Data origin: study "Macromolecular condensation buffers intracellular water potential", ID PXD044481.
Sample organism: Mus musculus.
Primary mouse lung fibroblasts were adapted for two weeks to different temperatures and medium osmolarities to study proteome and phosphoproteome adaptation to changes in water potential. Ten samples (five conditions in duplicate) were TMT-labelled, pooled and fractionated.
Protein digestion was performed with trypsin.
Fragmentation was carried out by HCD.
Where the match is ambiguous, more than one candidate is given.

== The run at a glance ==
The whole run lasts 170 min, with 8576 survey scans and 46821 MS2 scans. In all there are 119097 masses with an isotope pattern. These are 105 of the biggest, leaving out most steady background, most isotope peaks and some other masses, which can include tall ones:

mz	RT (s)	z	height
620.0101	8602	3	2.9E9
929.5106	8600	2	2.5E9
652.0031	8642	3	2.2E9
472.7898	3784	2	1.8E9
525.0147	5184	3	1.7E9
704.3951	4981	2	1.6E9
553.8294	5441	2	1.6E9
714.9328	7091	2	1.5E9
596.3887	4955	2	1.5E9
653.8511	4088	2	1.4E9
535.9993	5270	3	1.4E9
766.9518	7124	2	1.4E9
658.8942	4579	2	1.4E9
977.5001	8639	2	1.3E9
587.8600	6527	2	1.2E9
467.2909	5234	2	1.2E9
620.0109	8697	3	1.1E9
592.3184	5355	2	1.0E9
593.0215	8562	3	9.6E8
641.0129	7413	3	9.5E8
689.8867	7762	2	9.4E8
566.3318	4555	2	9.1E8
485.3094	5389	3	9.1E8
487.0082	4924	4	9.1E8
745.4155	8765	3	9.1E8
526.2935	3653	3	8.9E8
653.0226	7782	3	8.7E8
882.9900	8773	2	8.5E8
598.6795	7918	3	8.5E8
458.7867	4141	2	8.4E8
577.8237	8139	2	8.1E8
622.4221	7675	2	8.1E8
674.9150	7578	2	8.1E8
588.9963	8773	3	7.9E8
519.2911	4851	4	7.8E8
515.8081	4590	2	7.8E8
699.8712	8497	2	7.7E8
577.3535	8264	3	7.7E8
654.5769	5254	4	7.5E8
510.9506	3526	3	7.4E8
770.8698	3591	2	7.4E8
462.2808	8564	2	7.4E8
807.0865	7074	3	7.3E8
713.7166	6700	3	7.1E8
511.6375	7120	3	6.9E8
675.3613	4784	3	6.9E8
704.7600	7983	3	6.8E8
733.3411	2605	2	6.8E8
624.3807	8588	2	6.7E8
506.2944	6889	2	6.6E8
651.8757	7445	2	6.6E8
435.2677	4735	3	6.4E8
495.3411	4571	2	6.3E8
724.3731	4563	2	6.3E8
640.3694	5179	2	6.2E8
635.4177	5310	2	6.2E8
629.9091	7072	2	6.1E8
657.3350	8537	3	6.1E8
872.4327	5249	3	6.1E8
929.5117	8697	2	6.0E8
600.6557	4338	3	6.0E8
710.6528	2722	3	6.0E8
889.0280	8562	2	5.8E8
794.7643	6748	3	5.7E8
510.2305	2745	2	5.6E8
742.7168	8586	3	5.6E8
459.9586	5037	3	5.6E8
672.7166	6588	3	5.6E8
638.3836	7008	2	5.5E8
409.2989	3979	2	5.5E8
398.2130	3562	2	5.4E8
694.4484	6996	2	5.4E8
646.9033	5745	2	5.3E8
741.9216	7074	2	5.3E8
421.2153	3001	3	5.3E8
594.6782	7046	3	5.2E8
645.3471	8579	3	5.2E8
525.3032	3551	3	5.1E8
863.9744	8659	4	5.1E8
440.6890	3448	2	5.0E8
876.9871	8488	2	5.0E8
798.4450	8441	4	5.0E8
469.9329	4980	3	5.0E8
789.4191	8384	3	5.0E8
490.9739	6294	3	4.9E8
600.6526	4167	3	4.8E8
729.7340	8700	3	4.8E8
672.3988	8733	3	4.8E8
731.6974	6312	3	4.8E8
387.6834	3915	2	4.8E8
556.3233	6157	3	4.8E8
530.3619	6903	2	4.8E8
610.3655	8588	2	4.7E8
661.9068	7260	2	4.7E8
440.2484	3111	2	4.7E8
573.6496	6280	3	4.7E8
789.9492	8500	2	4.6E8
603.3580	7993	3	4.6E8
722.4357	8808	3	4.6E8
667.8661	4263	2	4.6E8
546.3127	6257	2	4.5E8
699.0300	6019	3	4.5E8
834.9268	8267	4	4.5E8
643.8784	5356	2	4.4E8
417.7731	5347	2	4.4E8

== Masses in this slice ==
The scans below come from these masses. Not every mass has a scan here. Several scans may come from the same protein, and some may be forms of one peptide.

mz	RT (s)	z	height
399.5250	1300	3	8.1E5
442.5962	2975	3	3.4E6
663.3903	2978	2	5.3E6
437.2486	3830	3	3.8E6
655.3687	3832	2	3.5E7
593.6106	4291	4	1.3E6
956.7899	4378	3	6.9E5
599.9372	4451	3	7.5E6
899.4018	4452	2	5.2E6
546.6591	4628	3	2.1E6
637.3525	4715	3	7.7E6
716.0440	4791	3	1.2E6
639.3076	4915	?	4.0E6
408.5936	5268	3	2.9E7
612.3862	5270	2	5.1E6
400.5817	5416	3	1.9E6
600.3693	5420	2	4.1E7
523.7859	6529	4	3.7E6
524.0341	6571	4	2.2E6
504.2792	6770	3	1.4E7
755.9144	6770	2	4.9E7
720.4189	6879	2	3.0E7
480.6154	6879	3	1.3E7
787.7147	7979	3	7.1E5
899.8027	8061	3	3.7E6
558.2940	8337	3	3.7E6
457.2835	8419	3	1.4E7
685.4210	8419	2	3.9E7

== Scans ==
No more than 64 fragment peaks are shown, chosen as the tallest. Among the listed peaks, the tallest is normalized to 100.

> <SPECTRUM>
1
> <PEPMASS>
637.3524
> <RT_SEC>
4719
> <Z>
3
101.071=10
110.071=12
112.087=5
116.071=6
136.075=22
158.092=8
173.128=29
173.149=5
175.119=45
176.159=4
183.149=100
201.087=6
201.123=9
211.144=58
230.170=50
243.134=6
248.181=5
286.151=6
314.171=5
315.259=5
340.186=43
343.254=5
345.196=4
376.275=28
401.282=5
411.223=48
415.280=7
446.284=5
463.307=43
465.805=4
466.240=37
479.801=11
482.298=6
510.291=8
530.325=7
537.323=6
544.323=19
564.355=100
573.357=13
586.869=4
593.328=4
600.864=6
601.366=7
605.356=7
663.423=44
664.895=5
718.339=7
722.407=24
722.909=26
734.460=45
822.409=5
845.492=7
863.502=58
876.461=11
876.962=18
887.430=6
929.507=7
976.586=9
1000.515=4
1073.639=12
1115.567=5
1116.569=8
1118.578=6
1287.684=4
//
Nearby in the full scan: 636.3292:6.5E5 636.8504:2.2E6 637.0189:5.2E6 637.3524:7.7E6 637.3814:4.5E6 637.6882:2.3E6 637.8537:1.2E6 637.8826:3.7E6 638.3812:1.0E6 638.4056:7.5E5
Fragment annotation:
175.119	y1 +R
466.240	y3 +YQ
822.409	y6 +LQD
343.254	b1 +(tmt)-L
415.280	b3^2 +K(tmt)E
479.801	b4^2 +E
544.323	b5^2 +E
600.864	b6^2 +L
664.895	b7^2 +Q
722.407	b8^2 +D
158.092	y1-17
286.151	y2-17
315.259	a1
101.071	imm(Q)
112.087	imm(R-17)
136.075	imm(Y)
230.170	whole tag
601.366	b6^2 13C
722.909	b8^2 13C
Peptide call: (tmt)-LK(tmt)EEELQDYQR with an M+1 precursor, probability 99%
Source protein: Cingulin-like protein 1 (Cgnl1, Q6AW69)

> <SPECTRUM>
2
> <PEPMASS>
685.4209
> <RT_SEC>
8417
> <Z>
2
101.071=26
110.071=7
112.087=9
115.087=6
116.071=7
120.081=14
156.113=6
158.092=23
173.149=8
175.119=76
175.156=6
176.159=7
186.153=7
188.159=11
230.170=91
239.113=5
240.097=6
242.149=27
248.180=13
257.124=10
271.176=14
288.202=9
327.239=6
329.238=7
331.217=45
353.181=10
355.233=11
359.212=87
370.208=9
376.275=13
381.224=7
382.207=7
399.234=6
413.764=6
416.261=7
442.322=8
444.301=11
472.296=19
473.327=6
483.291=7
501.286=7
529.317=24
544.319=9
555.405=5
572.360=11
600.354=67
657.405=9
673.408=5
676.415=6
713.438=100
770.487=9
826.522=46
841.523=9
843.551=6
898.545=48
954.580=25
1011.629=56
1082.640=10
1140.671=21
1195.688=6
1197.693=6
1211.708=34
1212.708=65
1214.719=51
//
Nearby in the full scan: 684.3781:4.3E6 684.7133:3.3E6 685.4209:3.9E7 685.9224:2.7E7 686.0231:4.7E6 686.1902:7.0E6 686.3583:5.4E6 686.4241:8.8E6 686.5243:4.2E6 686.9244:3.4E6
Fragment annotation:
175.119	y1 +R
288.202	y2 +L
416.261	y3 +Q
544.319	y4 +Q
657.405	y5 +L
770.487	y6 +L
841.523	y7 +A
898.545	y8 +G
1011.629	y9 +I
359.212	b1 +(tmt)-E
472.296	b2 +I
529.317	b3 +G
600.354	b4 +A
713.438	b5 +L
826.522	b6 +L
954.580	b7 +Q
1082.640	b8 +Q
158.092	y1-17
271.176	y2-17
399.234	y3-17
331.217	a1
444.301	a2
572.360	a4
676.415	precursor-18^2
242.149	int. LQ
257.124	int. QQ
355.233	int. LLQ
370.208	int. LQQ
483.291	int. LLQQ
101.071	imm(Q)
112.087	imm(R-17)
230.170	whole tag
Peptide call: (tmt)-EIGALLQQLR, probability 99%
Source protein: CCA tRNA nucleotidyltransferase 1, mitochondrial (Trnt1, Q8K1J6)

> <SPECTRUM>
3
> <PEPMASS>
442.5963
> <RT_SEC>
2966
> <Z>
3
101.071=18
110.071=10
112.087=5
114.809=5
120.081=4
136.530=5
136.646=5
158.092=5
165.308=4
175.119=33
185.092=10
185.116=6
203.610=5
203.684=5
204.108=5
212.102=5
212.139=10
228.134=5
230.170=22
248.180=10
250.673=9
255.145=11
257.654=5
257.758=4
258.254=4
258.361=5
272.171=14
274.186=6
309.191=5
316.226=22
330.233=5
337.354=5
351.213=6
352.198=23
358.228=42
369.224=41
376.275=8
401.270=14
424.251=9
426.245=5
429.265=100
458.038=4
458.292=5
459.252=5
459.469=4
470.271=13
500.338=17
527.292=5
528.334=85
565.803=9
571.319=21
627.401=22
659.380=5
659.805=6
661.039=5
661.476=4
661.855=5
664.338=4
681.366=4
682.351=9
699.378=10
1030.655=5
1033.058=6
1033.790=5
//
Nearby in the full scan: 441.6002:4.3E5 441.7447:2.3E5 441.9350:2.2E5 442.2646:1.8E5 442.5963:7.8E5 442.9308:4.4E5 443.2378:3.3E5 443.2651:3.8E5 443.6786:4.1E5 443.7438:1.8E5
Fragment annotation:
175.119	y1 +R
272.171	y2 +P
369.224	y3 +P
185.116	y3^2
470.271	y4 +T
571.319	y5 +T
699.378	y6 +Q
358.228	b1 +(tmt)-Q
429.265	b2 +A
528.334	b3 +V
627.401	b4 +V
158.092	y1-17
255.145	y2-17
351.213	y3-18
352.198	y3-17
681.366	y6-18
682.351	y6-17
330.233	a1
401.270	a2
500.338	a3
228.134	int. VQ
101.071	imm(Q)
112.087	imm(R-17)
230.170	whole tag
Peptide call: (tmt)-QAVVQTTPPR, probability 99%
Source protein: Transmembrane protein 209 (Tmem209, Q8BRG8)

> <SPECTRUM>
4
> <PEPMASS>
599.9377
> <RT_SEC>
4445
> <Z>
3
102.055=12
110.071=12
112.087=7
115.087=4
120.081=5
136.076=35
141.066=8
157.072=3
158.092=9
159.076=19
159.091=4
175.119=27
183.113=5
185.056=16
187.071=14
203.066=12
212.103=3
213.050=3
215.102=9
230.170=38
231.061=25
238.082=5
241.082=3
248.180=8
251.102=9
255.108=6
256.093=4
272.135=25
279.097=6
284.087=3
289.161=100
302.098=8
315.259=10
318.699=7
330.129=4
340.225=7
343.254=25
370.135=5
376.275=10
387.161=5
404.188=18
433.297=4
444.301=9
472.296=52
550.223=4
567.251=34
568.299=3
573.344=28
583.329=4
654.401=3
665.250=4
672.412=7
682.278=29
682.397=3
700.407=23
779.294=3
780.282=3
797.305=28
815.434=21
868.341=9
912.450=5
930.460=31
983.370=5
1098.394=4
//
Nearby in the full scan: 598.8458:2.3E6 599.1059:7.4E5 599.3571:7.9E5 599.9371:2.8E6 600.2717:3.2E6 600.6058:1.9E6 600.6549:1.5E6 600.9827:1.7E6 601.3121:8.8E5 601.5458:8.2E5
Fragment annotation:
175.119	y1 +R
289.161	y2 +N
404.188	y3 +D
567.251	y4 +Y
682.278	y5 +D
797.305	y6 +D
868.341	y7 +A
983.370	y8 +D
1098.394	y9 +D
343.254	b1 +(tmt)-L
472.296	b2 +E
700.407	b4 +EV
815.434	b5 +D
930.460	b6 +D
158.092	y1-17
272.135	y2-17
387.161	y3-17
550.223	y4-17
665.250	y5-17
779.294	y6-18
780.282	y6-17
583.329	b3-18
682.397	b4-18
912.450	b6-18
315.259	a1
444.301	a2
573.344	a3
672.412	a4
159.076	int. DA-28
187.071	int. DA
203.066	int. DD-28
215.102	int. VD
231.061	int. DD
251.102	int. DY-28
279.097	int. DY
302.098	int. DDA
330.129	int. VDD
102.055	imm(E)
112.087	imm(R-17)
136.076	imm(Y)
230.170	whole tag
Peptide call: (tmt)-LEEVDDADDYDNR, probability 99%
Source protein: Calpain-1 catalytic subunit (Capn1, O35350)

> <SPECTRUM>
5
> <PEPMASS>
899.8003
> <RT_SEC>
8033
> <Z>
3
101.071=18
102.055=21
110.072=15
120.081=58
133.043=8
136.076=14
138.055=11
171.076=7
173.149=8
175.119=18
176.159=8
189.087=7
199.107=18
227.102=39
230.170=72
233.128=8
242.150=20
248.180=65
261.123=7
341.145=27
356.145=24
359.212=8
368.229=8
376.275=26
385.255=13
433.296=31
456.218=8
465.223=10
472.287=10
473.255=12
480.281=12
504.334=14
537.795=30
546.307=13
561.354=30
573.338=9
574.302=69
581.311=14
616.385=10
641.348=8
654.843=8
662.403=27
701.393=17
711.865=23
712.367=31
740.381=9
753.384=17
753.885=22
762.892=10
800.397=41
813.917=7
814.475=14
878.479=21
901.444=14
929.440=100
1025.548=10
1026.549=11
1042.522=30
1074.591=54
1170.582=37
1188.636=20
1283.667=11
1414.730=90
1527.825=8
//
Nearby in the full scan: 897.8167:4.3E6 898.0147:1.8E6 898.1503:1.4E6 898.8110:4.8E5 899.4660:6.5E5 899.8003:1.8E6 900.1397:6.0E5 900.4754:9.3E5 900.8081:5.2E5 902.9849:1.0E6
Fragment annotation:
175.119	y1 +R
385.255	y3 +PL
472.287	y4 +S
573.338	y5 +T
701.393	y6 +Q
814.475	y7 +L
1074.591	y9 +PY
537.795	y9^2
1188.636	y10 +N
1414.730	y12 +PE
1527.825	y13 +L
359.212	b1 +(tmt)-E
473.255	b2 +N
574.302	b3 +T
800.397	b5 +PE
929.440	b6 +E
1042.522	b7 +L
1170.582	b8 +Q
1283.667	b9 +L
368.229	y3-17
546.307	a3
901.444	a6
171.076	int. TS-18
189.087	int. TS
199.107	int. TP
227.102	int. PE
233.128	int. PY-28
242.150	int. LQ
261.123	int. PY
341.145	int. PEN
356.145	int. PEE
101.071	imm(Q)
102.055	imm(E)
136.076	imm(Y)
230.170	whole tag
Peptide call: (tmt)-ENTPEELQLPENPYLQTSPLR, probability 99%
Source protein: Cingulin-like protein 1 (Cgnl1, Q6AW69)

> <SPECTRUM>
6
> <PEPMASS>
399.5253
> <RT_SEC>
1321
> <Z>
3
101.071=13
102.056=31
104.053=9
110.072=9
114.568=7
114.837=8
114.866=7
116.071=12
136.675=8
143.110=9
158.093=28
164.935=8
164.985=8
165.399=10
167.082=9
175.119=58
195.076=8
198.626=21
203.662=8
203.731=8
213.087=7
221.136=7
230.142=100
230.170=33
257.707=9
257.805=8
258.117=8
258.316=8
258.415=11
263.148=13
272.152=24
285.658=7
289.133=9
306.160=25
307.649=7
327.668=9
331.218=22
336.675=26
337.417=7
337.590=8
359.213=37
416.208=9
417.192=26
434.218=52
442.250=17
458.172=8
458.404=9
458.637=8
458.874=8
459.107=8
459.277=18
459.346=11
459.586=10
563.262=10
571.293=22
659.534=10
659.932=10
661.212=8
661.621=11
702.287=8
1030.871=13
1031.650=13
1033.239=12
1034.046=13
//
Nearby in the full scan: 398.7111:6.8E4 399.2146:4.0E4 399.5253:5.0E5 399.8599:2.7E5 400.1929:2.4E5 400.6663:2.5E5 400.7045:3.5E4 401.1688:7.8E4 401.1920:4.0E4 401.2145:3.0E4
Fragment annotation:
175.119	y1 +R
306.160	y2 +M
434.218	y3 +Q
563.262	y4 +E
359.213	b1 +(tmt)-E
158.093	y1-17
289.133	y2-17
416.208	y3-18
417.192	y3-17
331.218	a1
459.277	a2
101.071	imm(Q)
102.056	imm(E)
104.053	imm(M)
230.170	whole tag
Peptide call: (tmt)-EQM(ox)EQMR, probability 99%
Source protein: Cingulin-like protein 1 (Cgnl1, Q6AW69)

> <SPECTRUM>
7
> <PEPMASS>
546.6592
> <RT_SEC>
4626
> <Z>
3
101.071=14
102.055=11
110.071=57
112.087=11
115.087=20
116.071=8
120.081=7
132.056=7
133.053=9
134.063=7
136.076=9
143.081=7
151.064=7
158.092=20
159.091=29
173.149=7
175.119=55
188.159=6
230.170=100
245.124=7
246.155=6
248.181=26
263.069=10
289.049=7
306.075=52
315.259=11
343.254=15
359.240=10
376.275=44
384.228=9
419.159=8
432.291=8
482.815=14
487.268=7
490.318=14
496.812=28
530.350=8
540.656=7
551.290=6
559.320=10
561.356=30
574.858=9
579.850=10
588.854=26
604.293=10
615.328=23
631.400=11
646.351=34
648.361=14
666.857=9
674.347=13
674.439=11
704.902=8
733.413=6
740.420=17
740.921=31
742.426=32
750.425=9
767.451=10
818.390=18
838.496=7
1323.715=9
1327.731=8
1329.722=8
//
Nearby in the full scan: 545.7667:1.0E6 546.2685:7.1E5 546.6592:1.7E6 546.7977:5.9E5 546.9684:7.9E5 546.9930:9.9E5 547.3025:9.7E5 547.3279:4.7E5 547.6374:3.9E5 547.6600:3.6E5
Fragment annotation:
175.119	y1 +R
646.351	y6
648.361	y9^2 +YK(tmt)E
343.254	b1 +(tmt)-L
432.291	b3^2 +YK(tmt)
496.812	b4^2 +E
588.854	b6^2 +PS
158.092	y1-17
245.124	y2-17
579.850	b6-18^2
315.259	a1
540.656	precursor-18^3
102.055	imm(E)
112.087	imm(R-17)
136.076	imm(Y)
230.170	whole tag
Peptide call: (tmt)-LYK(tmt)EPSISSR, probability 99%
Source protein: T-cell activation inhibitor, mitochondrial (TCAIM, Q66JZ4)

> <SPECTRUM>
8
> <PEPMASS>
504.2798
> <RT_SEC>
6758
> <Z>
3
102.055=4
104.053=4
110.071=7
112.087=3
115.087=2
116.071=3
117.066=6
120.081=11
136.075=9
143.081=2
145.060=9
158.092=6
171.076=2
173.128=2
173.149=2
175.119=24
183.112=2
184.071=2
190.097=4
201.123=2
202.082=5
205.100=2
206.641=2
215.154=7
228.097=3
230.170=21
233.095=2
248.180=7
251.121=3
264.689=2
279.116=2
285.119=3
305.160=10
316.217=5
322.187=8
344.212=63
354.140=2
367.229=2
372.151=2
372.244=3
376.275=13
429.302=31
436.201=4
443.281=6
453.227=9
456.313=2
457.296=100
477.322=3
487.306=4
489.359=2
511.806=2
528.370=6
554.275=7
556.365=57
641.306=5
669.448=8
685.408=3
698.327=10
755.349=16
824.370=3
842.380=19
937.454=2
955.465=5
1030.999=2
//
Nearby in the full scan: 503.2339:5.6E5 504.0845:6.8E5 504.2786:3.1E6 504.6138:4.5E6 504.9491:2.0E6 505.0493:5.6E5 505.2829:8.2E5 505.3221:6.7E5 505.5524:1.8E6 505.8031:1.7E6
Fragment annotation:
175.119	y1 +R
322.187	y2 +F
453.227	y3 +M
554.275	y4 +T
641.306	y5 +S
698.327	y6 +G
755.349	y7 +G
842.380	y8 +S
955.465	y9 +L
344.212	b1 +(tmt)-N
457.296	b2 +I
556.365	b3 +V
669.448	b4 +L
158.092	y1-17
305.160	y2-17
436.201	y3-17
824.370	y8-18
937.454	y9-18
316.217	a1
429.302	a2
528.370	a3
117.066	int. SG-28
145.060	int. SG
173.128	int. LS-28
183.112	int. LS-18
184.071	int. SGG-18
201.123	int. LS
202.082	int. SGG
205.100	int. TM-28
233.095	int. TM
251.121	int. MF-28
279.116	int. MF
104.053	imm(M)
112.087	imm(R-17)
120.081	imm(F)
230.170	whole tag
Peptide call: (tmt)-NIVLSGGSTMFR, probability 99%
Source protein: Actin-related protein 3 (Actr3, Q99JY9)

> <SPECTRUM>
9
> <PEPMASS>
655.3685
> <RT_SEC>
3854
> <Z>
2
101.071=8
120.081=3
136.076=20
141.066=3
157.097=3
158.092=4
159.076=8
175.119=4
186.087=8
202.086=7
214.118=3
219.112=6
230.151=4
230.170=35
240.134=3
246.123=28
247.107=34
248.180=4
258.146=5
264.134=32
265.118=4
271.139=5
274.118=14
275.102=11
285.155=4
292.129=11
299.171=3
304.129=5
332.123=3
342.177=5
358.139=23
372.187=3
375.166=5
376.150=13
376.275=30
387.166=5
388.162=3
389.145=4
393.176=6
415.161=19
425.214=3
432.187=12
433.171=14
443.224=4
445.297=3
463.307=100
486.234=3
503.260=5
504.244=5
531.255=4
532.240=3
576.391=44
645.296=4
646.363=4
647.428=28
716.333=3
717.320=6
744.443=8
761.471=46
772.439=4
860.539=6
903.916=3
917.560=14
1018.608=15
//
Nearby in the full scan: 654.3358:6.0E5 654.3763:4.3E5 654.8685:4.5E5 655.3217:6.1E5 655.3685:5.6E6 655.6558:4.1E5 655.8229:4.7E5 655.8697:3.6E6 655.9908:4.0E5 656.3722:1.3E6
Fragment annotation:
376.275	y1 +K(tmt)
463.307	y2 +S
576.391	y3 +I
647.428	y4 +A
761.471	y5 +N
860.539	y6 +V
917.560	y7 +G
1018.608	y8 +T
292.129	b2 +QY
393.176	b3 +T
445.297	y2-18
744.443	y5-17
274.118	b2-18
275.102	b2-17
375.166	b3-18
376.150	b3-17
432.187	b4-18
433.171	b4-17
531.255	b5-18
532.240	b5-17
645.296	b6-18
716.333	b7-18
717.320	b7-17
101.071	a1
264.134	a2
646.363	precursor-18^2
141.066	int. TG-18
157.097	int. GV
158.092	int. NA-28
159.076	int. TG
186.087	int. NA
214.118	int. VN
240.134	int. TGV-18
247.107	int. YT-18
258.146	int. TGV
265.118	int. YT
271.139	int. GVN
285.155	int. VNA
299.171	int. NAI
342.177	int. GVNA
372.187	int. TGVN
136.076	imm(Y)
230.170	whole tag
Peptide call: QYTGVNAISK(tmt), probability 99%
Source protein: Actin-related protein 3 (Actr3, Q99JY9)

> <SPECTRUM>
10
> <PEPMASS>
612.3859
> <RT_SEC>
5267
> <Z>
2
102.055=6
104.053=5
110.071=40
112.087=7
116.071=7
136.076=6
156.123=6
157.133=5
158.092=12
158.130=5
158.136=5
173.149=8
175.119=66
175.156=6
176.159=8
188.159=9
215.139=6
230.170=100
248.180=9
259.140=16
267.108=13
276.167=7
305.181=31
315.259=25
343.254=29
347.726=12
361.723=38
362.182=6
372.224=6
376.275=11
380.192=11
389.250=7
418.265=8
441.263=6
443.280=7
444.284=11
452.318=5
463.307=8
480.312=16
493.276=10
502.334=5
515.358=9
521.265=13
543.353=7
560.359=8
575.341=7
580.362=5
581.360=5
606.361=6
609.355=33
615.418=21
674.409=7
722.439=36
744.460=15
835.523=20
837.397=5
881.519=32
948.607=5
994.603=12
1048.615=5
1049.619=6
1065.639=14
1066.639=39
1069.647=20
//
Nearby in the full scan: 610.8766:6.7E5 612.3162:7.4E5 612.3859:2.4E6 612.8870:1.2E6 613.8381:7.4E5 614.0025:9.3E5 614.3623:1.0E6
Fragment annotation:
175.119	y1 +R
276.167	y2 +T
389.250	y3 +I
502.334	y4 +I
615.418	y5 +L
744.460	y6 +E
881.519	y7 +H
441.263	y7^2
343.254	b1 +(tmt)-L
480.312	b2 +H
609.355	b3 +E
722.439	b4 +L
361.723	b4^2
835.523	b5 +I
418.265	b5^2
948.607	b6 +I
158.092	y1-17
259.140	y2-17
372.224	y3-17
315.259	a1
452.318	a2
581.360	a3
215.139	int. IT
267.108	int. HE
362.182	int. HEL-18
380.192	int. HEL
493.276	int. HELI
102.055	imm(E)
110.071	imm(H)
112.087	imm(R-17)
230.170	whole tag
Peptide call: (tmt)-LHELIITR, probability 99%
Source protein: Calpain-1 catalytic subunit (Capn1, O35350)

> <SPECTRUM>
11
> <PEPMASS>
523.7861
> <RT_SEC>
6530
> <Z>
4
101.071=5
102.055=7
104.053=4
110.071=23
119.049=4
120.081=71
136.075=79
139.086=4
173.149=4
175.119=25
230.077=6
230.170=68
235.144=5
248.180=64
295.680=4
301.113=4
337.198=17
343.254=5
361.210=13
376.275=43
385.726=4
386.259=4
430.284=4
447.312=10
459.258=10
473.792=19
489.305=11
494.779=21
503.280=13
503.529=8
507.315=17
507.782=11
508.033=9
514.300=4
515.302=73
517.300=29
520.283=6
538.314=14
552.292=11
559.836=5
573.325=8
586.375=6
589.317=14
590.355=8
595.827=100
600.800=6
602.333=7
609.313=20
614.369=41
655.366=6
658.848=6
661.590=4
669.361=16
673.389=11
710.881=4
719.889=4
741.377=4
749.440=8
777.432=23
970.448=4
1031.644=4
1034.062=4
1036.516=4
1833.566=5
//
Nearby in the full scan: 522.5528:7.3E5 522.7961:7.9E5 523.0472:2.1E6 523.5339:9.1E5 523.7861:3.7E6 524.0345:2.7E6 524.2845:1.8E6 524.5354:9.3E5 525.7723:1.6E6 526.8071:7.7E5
Fragment annotation:
376.275	y1 +K(tmt)
507.315	y2 +M
361.210	b1 +(tmt)-M
589.317	b3 +LD
473.792	b4^2 +K(tmt)
538.314	b5^2 +E
595.827	b6^2 +D
669.361	b7^2 +F
719.889	b8^2 +T
489.305	y2-18
590.355	y3-64
710.881	b8-18^2
507.782	precursor-64^4
586.375	int. LDK(tmt)
602.333	int. DK(tmt)E
102.055	imm(E)
104.053	imm(M)
120.081	imm(F)
230.170	whole tag
508.033	precursor-64^4 13C
Peptide call: (tmt)-MLDK(tmt)EDFTM(ox)MK(tmt), probability 90%
Source protein: Glycogen [starch] synthase, muscle (Gys1, Q9Z1E4)

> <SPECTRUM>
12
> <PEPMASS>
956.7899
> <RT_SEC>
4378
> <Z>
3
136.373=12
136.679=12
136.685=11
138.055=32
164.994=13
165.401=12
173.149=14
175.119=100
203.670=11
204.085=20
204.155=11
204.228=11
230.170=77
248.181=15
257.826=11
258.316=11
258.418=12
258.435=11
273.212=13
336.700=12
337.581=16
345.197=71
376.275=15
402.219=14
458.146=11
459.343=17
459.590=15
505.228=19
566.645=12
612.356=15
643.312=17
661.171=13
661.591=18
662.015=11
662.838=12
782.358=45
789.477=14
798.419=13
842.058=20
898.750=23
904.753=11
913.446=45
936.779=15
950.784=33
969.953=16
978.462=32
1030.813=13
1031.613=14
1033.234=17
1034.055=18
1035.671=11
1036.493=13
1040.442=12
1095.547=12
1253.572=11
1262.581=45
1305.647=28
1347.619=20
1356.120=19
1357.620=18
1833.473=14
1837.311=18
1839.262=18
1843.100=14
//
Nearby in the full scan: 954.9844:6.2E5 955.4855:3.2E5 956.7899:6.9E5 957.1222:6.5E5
Fragment annotation:
175.119	y1 +R
789.477	y5
1305.647	y9
978.462	y14^2
1262.581	y20^2
842.058	y20^3
345.197	b1 +(tmt)-D
402.219	b2 +G
612.356	b4 +PL
798.419	b6 +GE
913.446	b7 +D
643.312	b10^2 +SER
782.358	b12^2 +YD
1040.442	b16^2
1347.619	b20^2
969.953	y14-17^2
1253.572	y20-18^2
950.784	precursor-18^3
230.170	whole tag
Peptide call: (tmt)-DGPLGEDSERYDEEEEAAK(tmt)DR, probability 90%
Source protein: Glycogen [starch] synthase, muscle (Gys1, Q9Z1E4)

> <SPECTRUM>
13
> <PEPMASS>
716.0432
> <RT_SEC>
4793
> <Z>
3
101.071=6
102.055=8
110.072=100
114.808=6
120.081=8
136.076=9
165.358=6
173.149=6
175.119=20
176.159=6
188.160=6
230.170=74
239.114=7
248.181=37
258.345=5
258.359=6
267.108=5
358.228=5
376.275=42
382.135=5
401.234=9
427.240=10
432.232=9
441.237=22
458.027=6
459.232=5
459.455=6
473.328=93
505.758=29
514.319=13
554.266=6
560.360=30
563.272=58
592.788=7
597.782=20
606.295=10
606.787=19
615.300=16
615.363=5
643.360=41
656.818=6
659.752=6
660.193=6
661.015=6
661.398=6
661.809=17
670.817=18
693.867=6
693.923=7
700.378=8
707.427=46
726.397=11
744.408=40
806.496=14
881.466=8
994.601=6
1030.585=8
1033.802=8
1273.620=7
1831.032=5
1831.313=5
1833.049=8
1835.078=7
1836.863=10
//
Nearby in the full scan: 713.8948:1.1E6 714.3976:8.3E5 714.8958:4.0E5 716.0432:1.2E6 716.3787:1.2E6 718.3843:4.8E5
Fragment annotation:
376.275	y1 +K(tmt)
473.328	y2 +P
560.360	y3 +S
707.427	y4 +F
806.496	y5 +V
401.234	b2 +(tmt)-GN
514.319	b3 +L
643.360	b4 +E
744.408	b5 +T
881.466	b6 +H
441.237	b6^2
505.758	b7^2 +E
563.272	b8^2 +D
606.787	b9^2 +S
670.817	b10^2 +Q
726.397	b5-18
432.232	b6-18^2
554.266	b8-18^2
597.782	b9-18^2
661.809	b10-18^2
615.363	a4
239.114	int. TH
267.108	int. HE
382.135	int. HED
101.071	imm(Q)
102.055	imm(E)
110.072	imm(H)
120.081	imm(F)
230.170	whole tag
Peptide call: (tmt)-GNLETHEDSQVFSPK(tmt), probability 99%
Source protein: Zinc finger CCCH domain-containing protein 13 (Zc3h13, E9Q784)

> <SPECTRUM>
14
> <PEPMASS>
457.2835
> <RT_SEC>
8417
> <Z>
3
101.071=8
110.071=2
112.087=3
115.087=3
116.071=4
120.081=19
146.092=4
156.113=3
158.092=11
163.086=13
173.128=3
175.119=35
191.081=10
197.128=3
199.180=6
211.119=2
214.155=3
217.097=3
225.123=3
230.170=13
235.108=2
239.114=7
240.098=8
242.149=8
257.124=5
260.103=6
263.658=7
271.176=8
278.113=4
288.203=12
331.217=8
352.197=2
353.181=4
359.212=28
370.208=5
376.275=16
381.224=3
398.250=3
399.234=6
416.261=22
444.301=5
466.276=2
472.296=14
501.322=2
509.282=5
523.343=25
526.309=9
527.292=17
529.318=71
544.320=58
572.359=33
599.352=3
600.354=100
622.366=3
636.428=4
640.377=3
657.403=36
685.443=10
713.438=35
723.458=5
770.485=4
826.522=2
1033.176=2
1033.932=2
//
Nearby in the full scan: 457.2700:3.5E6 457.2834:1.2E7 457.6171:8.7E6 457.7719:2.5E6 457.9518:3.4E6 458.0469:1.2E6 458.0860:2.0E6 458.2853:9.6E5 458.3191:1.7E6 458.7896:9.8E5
The same neutral mass as scan 2, in a different charge state and at about the same time. Recurring here: scan 2's b5, b6, y1, y2, y3, y4, y5 and y6.
Fragment annotation:
175.119	y1 +R
288.203	y2 +L
416.261	y3 +Q
544.320	y4 +Q
657.403	y5 +L
770.485	y6 +L
359.212	b1 +(tmt)-E
472.296	b2 +I
529.318	b3 +G
600.354	b4 +A
713.438	b5 +L
826.522	b6 +L
158.092	y1-17
271.176	y2-17
398.250	y3-18
399.234	y3-17
526.309	y4-18
527.292	y4-17
640.377	y5-17
331.217	a1
444.301	a2
501.322	a3
572.359	a4
685.443	a5
214.155	int. LQ-28
242.149	int. LQ
257.124	int. QQ
370.208	int. LQQ
101.071	imm(Q)
112.087	imm(R-17)
230.170	whole tag
Peptide call: (tmt)-EIGALLQQLR, probability 99%
Source protein: CCA tRNA nucleotidyltransferase 1, mitochondrial (Trnt1, Q8K1J6)

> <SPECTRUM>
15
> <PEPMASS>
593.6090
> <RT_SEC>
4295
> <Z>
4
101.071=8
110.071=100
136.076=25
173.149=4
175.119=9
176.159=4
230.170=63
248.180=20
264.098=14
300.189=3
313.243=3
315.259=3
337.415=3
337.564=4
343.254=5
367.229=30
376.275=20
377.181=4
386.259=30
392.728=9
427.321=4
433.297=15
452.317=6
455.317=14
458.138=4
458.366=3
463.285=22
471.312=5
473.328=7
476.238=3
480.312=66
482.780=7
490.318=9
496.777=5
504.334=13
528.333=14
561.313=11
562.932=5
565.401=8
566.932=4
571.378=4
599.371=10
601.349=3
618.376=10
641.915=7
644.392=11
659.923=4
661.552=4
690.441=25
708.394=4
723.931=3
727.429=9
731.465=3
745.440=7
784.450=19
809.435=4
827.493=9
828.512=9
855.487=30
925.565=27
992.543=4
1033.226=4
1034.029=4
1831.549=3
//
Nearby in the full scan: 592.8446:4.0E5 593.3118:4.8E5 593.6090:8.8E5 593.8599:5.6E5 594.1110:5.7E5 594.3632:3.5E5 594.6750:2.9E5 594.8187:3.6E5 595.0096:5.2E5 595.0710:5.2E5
Fragment annotation:
376.275	y1 +K(tmt)
490.318	y2 +N
618.376	y3 +Q
731.465	y4 +L
828.512	y5 +P
925.565	y6 +P
463.285	y6^2
641.915	y7^2 +K(tmt)
690.441	y8^2 +P
343.254	b1 +(tmt)-L
471.312	b2 +Q
528.333	b3 +G
599.371	b4 +A
727.429	b5 +Q
784.450	b6 +G
855.487	b7 +A
992.543	b8 +H
496.777	b8^2
723.931	b10^2 +PK(tmt)
601.349	y3-17
315.259	a1
571.378	a4
827.493	a7
427.321	int. PK(tmt)-28
455.317	int. PK(tmt)
101.071	imm(Q)
110.071	imm(H)
230.170	whole tag
Peptide call: (tmt)-LQGAQGAHPK(tmt)PPLQNK(tmt), probability 99%
Source protein: Cingulin-like protein 1 (Cgnl1, Q6AW69)

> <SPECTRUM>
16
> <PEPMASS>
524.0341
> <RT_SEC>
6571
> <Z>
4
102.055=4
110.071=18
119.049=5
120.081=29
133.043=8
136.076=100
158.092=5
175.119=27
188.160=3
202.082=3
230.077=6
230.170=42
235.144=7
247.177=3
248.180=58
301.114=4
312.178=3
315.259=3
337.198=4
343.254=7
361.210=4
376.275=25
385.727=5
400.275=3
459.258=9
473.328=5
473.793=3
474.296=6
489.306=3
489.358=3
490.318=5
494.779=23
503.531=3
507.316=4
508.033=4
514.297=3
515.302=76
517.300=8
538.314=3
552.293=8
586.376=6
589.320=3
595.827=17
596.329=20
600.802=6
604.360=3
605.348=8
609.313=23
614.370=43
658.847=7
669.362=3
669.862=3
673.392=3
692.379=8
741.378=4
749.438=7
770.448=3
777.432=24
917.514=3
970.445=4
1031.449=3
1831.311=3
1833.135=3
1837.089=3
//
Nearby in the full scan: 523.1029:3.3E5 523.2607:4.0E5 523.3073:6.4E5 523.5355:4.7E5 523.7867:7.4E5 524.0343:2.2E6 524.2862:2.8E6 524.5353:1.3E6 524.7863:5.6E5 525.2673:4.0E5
Fragment annotation:
376.275	y1 +K(tmt)
507.316	y2 +M
361.210	b1 +(tmt)-M
474.296	b2 +L
589.320	b3 +D
473.793	b4^2 +K(tmt)
538.314	b5^2 +E
595.827	b6^2 +D
669.362	b7^2 +F
489.306	y2-18
102.055	imm(E)
120.081	imm(F)
230.170	whole tag
596.329	b6^2 13C
669.862	b7^2 13C
Peptide call: (tmt)-MLDK(tmt)EDFTM(ox)MK(tmt) with an M+1 precursor, probability 90%
Source protein: Glycogen [starch] synthase, muscle (Gys1, Q9Z1E4)

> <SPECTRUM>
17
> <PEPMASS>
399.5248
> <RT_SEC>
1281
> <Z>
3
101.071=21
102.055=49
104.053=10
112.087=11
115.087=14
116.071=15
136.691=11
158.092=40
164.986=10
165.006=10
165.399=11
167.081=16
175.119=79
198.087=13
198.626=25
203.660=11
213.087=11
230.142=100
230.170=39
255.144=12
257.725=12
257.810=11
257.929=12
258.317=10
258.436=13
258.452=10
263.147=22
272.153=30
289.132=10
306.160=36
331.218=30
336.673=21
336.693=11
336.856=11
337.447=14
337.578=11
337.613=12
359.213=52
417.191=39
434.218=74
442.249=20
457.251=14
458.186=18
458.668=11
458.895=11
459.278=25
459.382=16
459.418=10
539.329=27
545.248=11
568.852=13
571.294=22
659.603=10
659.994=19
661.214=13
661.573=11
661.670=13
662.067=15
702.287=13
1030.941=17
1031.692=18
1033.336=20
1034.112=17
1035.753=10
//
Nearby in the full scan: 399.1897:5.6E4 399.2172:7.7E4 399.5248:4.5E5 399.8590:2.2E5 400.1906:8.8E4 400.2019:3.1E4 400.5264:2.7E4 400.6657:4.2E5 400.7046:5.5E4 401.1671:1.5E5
Same precursor as scan 6. Shared peaks include that scan's b1, y1, y2 and y3.
Fragment annotation:
175.119	y1 +R
306.160	y2 +M
434.218	y3 +Q
359.213	b1 +(tmt)-E
158.092	y1-17
289.132	y2-17
417.191	y3-17
545.248	y4-18
331.218	a1
459.278	a2
101.071	imm(Q)
102.055	imm(E)
104.053	imm(M)
112.087	imm(R-17)
230.170	whole tag
Peptide call: (tmt)-EQM(ox)EQMR, probability 95%
Source protein: Cingulin-like protein 1 (Cgnl1, Q6AW69)

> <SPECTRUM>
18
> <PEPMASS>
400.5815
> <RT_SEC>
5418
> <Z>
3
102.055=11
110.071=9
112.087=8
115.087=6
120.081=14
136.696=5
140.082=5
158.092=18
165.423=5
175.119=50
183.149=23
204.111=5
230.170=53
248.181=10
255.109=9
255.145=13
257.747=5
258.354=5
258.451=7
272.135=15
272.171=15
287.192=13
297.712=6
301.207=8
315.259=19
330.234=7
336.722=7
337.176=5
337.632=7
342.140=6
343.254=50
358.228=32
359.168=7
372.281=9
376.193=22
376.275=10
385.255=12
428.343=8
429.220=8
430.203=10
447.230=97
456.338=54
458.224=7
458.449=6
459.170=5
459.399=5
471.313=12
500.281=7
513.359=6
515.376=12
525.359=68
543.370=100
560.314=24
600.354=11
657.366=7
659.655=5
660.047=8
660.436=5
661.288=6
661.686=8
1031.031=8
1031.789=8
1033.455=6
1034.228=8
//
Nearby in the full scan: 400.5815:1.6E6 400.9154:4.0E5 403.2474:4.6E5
Fragment annotation:
175.119	y1 +R
376.193	y3 +SN
447.230	y4 +A
560.314	y5 +I
657.366	y6 +P
343.254	b1 +(tmt)-L
456.338	b2 +L
543.370	b3 +S
158.092	y1-17
272.135	y2-17
359.168	y3-17
429.220	y4-18
430.203	y4-17
525.359	b3-18
315.259	a1
428.343	a2
515.376	a3
112.087	imm(R-17)
230.170	whole tag
Peptide call: (tmt)-LLSPIASNR, probability 99%
Source protein: Ribonucleoprotein PTB-binding 1 (Raver1, Q9CW46)

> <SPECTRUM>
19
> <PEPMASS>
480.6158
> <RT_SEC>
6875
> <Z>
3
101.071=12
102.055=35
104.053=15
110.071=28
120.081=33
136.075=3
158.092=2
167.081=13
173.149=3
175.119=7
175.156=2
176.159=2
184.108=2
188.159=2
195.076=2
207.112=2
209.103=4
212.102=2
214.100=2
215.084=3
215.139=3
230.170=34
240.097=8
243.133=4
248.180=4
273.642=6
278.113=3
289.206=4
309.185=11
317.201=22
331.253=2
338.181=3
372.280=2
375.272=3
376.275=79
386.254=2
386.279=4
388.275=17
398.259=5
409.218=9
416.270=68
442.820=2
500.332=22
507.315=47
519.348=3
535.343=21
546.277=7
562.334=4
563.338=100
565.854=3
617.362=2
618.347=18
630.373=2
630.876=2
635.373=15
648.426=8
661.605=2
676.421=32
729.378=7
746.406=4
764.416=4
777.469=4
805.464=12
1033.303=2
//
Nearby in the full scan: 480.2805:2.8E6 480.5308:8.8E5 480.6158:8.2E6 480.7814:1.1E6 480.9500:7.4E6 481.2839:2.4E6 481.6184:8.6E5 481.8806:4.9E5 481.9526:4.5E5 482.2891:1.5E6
Fragment annotation:
376.275	y1 +K(tmt)
507.315	y2 +M
635.373	y3 +Q
764.416	y4 +E
317.201	b1 +(tmt)-S
416.270	b2 +V
563.338	b3 +F
676.421	b4 +L
805.464	b5 +E
617.362	y3-18
618.347	y3-17
746.406	y4-18
398.259	b2-18
289.206	a1
388.275	a2
535.343	a3
648.426	a4
777.469	a5
215.139	int. LE-28
243.133	int. LE
101.071	imm(Q)
102.055	imm(E)
104.053	imm(M)
120.081	imm(F)
230.170	whole tag
Peptide call: (tmt)-SVFLEQMK(tmt), probability 99%
Source protein: eIF5-mimic protein 2 (Bzw1, Q9CQC6)

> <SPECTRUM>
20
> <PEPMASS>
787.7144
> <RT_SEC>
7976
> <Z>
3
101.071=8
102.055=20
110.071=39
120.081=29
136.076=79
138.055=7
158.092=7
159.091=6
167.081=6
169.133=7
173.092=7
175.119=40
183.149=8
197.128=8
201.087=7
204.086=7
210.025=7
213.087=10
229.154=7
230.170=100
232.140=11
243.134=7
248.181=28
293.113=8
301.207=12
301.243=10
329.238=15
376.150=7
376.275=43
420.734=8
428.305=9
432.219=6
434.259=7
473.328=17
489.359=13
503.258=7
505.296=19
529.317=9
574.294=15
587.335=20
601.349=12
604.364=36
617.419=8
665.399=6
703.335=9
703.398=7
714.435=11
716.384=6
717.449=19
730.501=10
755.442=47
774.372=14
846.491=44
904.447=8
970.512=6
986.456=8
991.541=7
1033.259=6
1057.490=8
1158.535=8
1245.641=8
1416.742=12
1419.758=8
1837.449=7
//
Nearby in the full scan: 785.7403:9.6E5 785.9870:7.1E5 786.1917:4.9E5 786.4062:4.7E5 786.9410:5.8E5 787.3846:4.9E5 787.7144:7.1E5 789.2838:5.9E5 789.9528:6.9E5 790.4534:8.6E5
Fragment annotation:
175.119	y1 +R
432.219	y3 +QE
503.258	y4 +A
574.294	y5 +A
703.335	y6 +E
774.372	y7 +A
434.259	b2 +(tmt)-GF
505.296	b3 +A
604.364	b4 +V
717.449	b5 +L
846.491	b6 +E
158.092	y1-17
986.456	y9-64
1057.490	y10-64
1158.535	y11-64
991.541	b7-18
101.071	imm(Q)
102.055	imm(E)
120.081	imm(F)
136.076	imm(Y)
230.170	whole tag
Peptide call: (tmt)-GFAVLEYETAEM(ox)AEAAQER with an M+1 precursor, probability 99%
Source protein: Ribonucleoprotein PTB-binding 1 (Raver1, Q9CW46)

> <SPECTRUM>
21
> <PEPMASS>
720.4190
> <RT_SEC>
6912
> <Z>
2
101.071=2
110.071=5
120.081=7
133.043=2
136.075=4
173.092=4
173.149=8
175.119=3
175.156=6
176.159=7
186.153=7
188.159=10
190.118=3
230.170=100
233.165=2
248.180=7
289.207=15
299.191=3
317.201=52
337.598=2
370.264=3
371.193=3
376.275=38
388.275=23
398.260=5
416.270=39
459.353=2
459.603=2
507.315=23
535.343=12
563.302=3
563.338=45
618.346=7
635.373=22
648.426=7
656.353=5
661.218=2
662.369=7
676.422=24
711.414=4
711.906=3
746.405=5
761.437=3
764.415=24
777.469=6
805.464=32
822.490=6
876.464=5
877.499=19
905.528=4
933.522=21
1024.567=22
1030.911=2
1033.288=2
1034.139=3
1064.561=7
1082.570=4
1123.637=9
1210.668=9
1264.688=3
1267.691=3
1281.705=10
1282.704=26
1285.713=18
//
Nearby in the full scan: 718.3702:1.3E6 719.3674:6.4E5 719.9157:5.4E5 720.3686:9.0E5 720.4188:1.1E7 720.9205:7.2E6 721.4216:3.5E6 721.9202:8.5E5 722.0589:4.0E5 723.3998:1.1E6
The same neutral mass as scan 19, in a different charge state. Recurring here: scan 19's b2, b3, b4, b5, y1, y2, y3 and y4.
Fragment annotation:
376.275	y1 +K(tmt)
507.315	y2 +M
635.373	y3 +Q
764.415	y4 +E
877.499	y5 +L
1024.567	y6 +F
1123.637	y7 +V
317.201	b1 +(tmt)-S
416.270	b2 +V
563.338	b3 +F
676.422	b4 +L
805.464	b5 +E
933.522	b6 +Q
1064.561	b7 +M
618.346	y3-17
746.405	y4-18
398.260	b2-18
289.207	a1
388.275	a2
535.343	a3
648.426	a4
777.469	a5
905.528	a6
711.414	precursor-18^2
711.906	precursor-17^2
371.193	int. LEQ
101.071	imm(Q)
120.081	imm(F)
230.170	whole tag
Peptide call: (tmt)-SVFLEQMK(tmt), probability 99%
Source protein: eIF5-mimic protein 2 (Bzw1, Q9CQC6)

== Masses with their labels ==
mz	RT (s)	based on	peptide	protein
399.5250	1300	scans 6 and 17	(tmt)-EQM(ox)EQMR	Cgnl1
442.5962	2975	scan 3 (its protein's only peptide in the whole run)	(tmt)-QAVVQTTPPR	Tmem209 (rests on one peptide)
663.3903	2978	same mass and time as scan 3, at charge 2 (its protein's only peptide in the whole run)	(tmt)-QAVVQTTPPR	Tmem209 (rests on one peptide)
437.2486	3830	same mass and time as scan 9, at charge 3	QYTGVNAISK(tmt)	Actr3
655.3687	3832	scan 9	QYTGVNAISK(tmt)	Actr3
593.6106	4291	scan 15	(tmt)-LQGAQGAHPK(tmt)PPLQNK(tmt)	Cgnl1
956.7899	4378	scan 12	(tmt)-DGPLGEDSERYDEEEEAAK(tmt)DR	Gys1
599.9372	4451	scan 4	(tmt)-LEEVDDADDYDNR	Capn1
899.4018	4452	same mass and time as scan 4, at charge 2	(tmt)-LEEVDDADDYDNR	Capn1
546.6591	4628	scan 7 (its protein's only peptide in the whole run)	(tmt)-LYK(tmt)EPSISSR	TCAIM (rests on one peptide)
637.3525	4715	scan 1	(tmt)-LK(tmt)EEELQDYQR with an M+1 precursor	Cgnl1
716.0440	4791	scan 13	(tmt)-GNLETHEDSQVFSPK(tmt)	Zc3h13
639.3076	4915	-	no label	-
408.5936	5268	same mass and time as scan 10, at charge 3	(tmt)-LHELIITR	Capn1
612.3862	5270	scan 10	(tmt)-LHELIITR	Capn1
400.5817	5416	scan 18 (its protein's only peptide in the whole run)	(tmt)-LLSPIASNR	Raver1 (rests on one peptide)
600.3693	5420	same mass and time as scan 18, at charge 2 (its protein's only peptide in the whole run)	(tmt)-LLSPIASNR	Raver1 (rests on one peptide)
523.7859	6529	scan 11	(tmt)-MLDK(tmt)EDFTM(ox)MK(tmt)	Gys1
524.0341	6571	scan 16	(tmt)-MLDK(tmt)EDFTM(ox)MK(tmt) with an M+1 precursor	Gys1
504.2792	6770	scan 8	(tmt)-NIVLSGGSTMFR	Actr3
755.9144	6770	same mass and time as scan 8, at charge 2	(tmt)-NIVLSGGSTMFR	Actr3
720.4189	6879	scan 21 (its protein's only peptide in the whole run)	(tmt)-SVFLEQMK(tmt)	Bzw1 (rests on one peptide)
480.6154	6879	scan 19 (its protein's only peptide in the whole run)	(tmt)-SVFLEQMK(tmt)	Bzw1 (rests on one peptide)
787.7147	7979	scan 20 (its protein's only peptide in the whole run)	(tmt)-GFAVLEYETAEM(ox)AEAAQER with an M+1 precursor	Raver1 (rests on one peptide)
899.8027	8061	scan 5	(tmt)-ENTPEELQLPENPYLQTSPLR	Cgnl1
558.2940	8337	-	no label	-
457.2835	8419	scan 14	(tmt)-EIGALLQQLR	Trnt1
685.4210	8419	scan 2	(tmt)-EIGALLQQLR	Trnt1

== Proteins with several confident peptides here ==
- Scans 1, 5, 6, 15 and 17: 4 peptides of Cingulin-like protein 1 (Cgnl1, Q6AW69). These scans cover residues 96-116, 448-463, 1012-1022 and 1092-1098 of its 1297 residues.
- Scans 4 and 10: 2 peptides of Calpain-1 catalytic subunit (Capn1, O35350). These scans cover residues 401-413 and 654-661 of its 713 residues.
- Scans 8 and 9: 2 peptides of Actin-related protein 3 (Actr3, Q99JY9). These scans cover residues 255-264 and 318-329 of its 418 residues.
- Scans 11, 12 and 16: 2 peptides of Glycogen [starch] synthase, muscle (Gys1, Q9Z1E4). These scans cover residues 419-429 and 665-685 of its 738 residues.
- Scans 18 and 20: 2 peptides of Ribonucleoprotein PTB-binding 1 (Raver1, Q9CW46). These scans cover residues 263-281 and 574-582 of its 748 residues.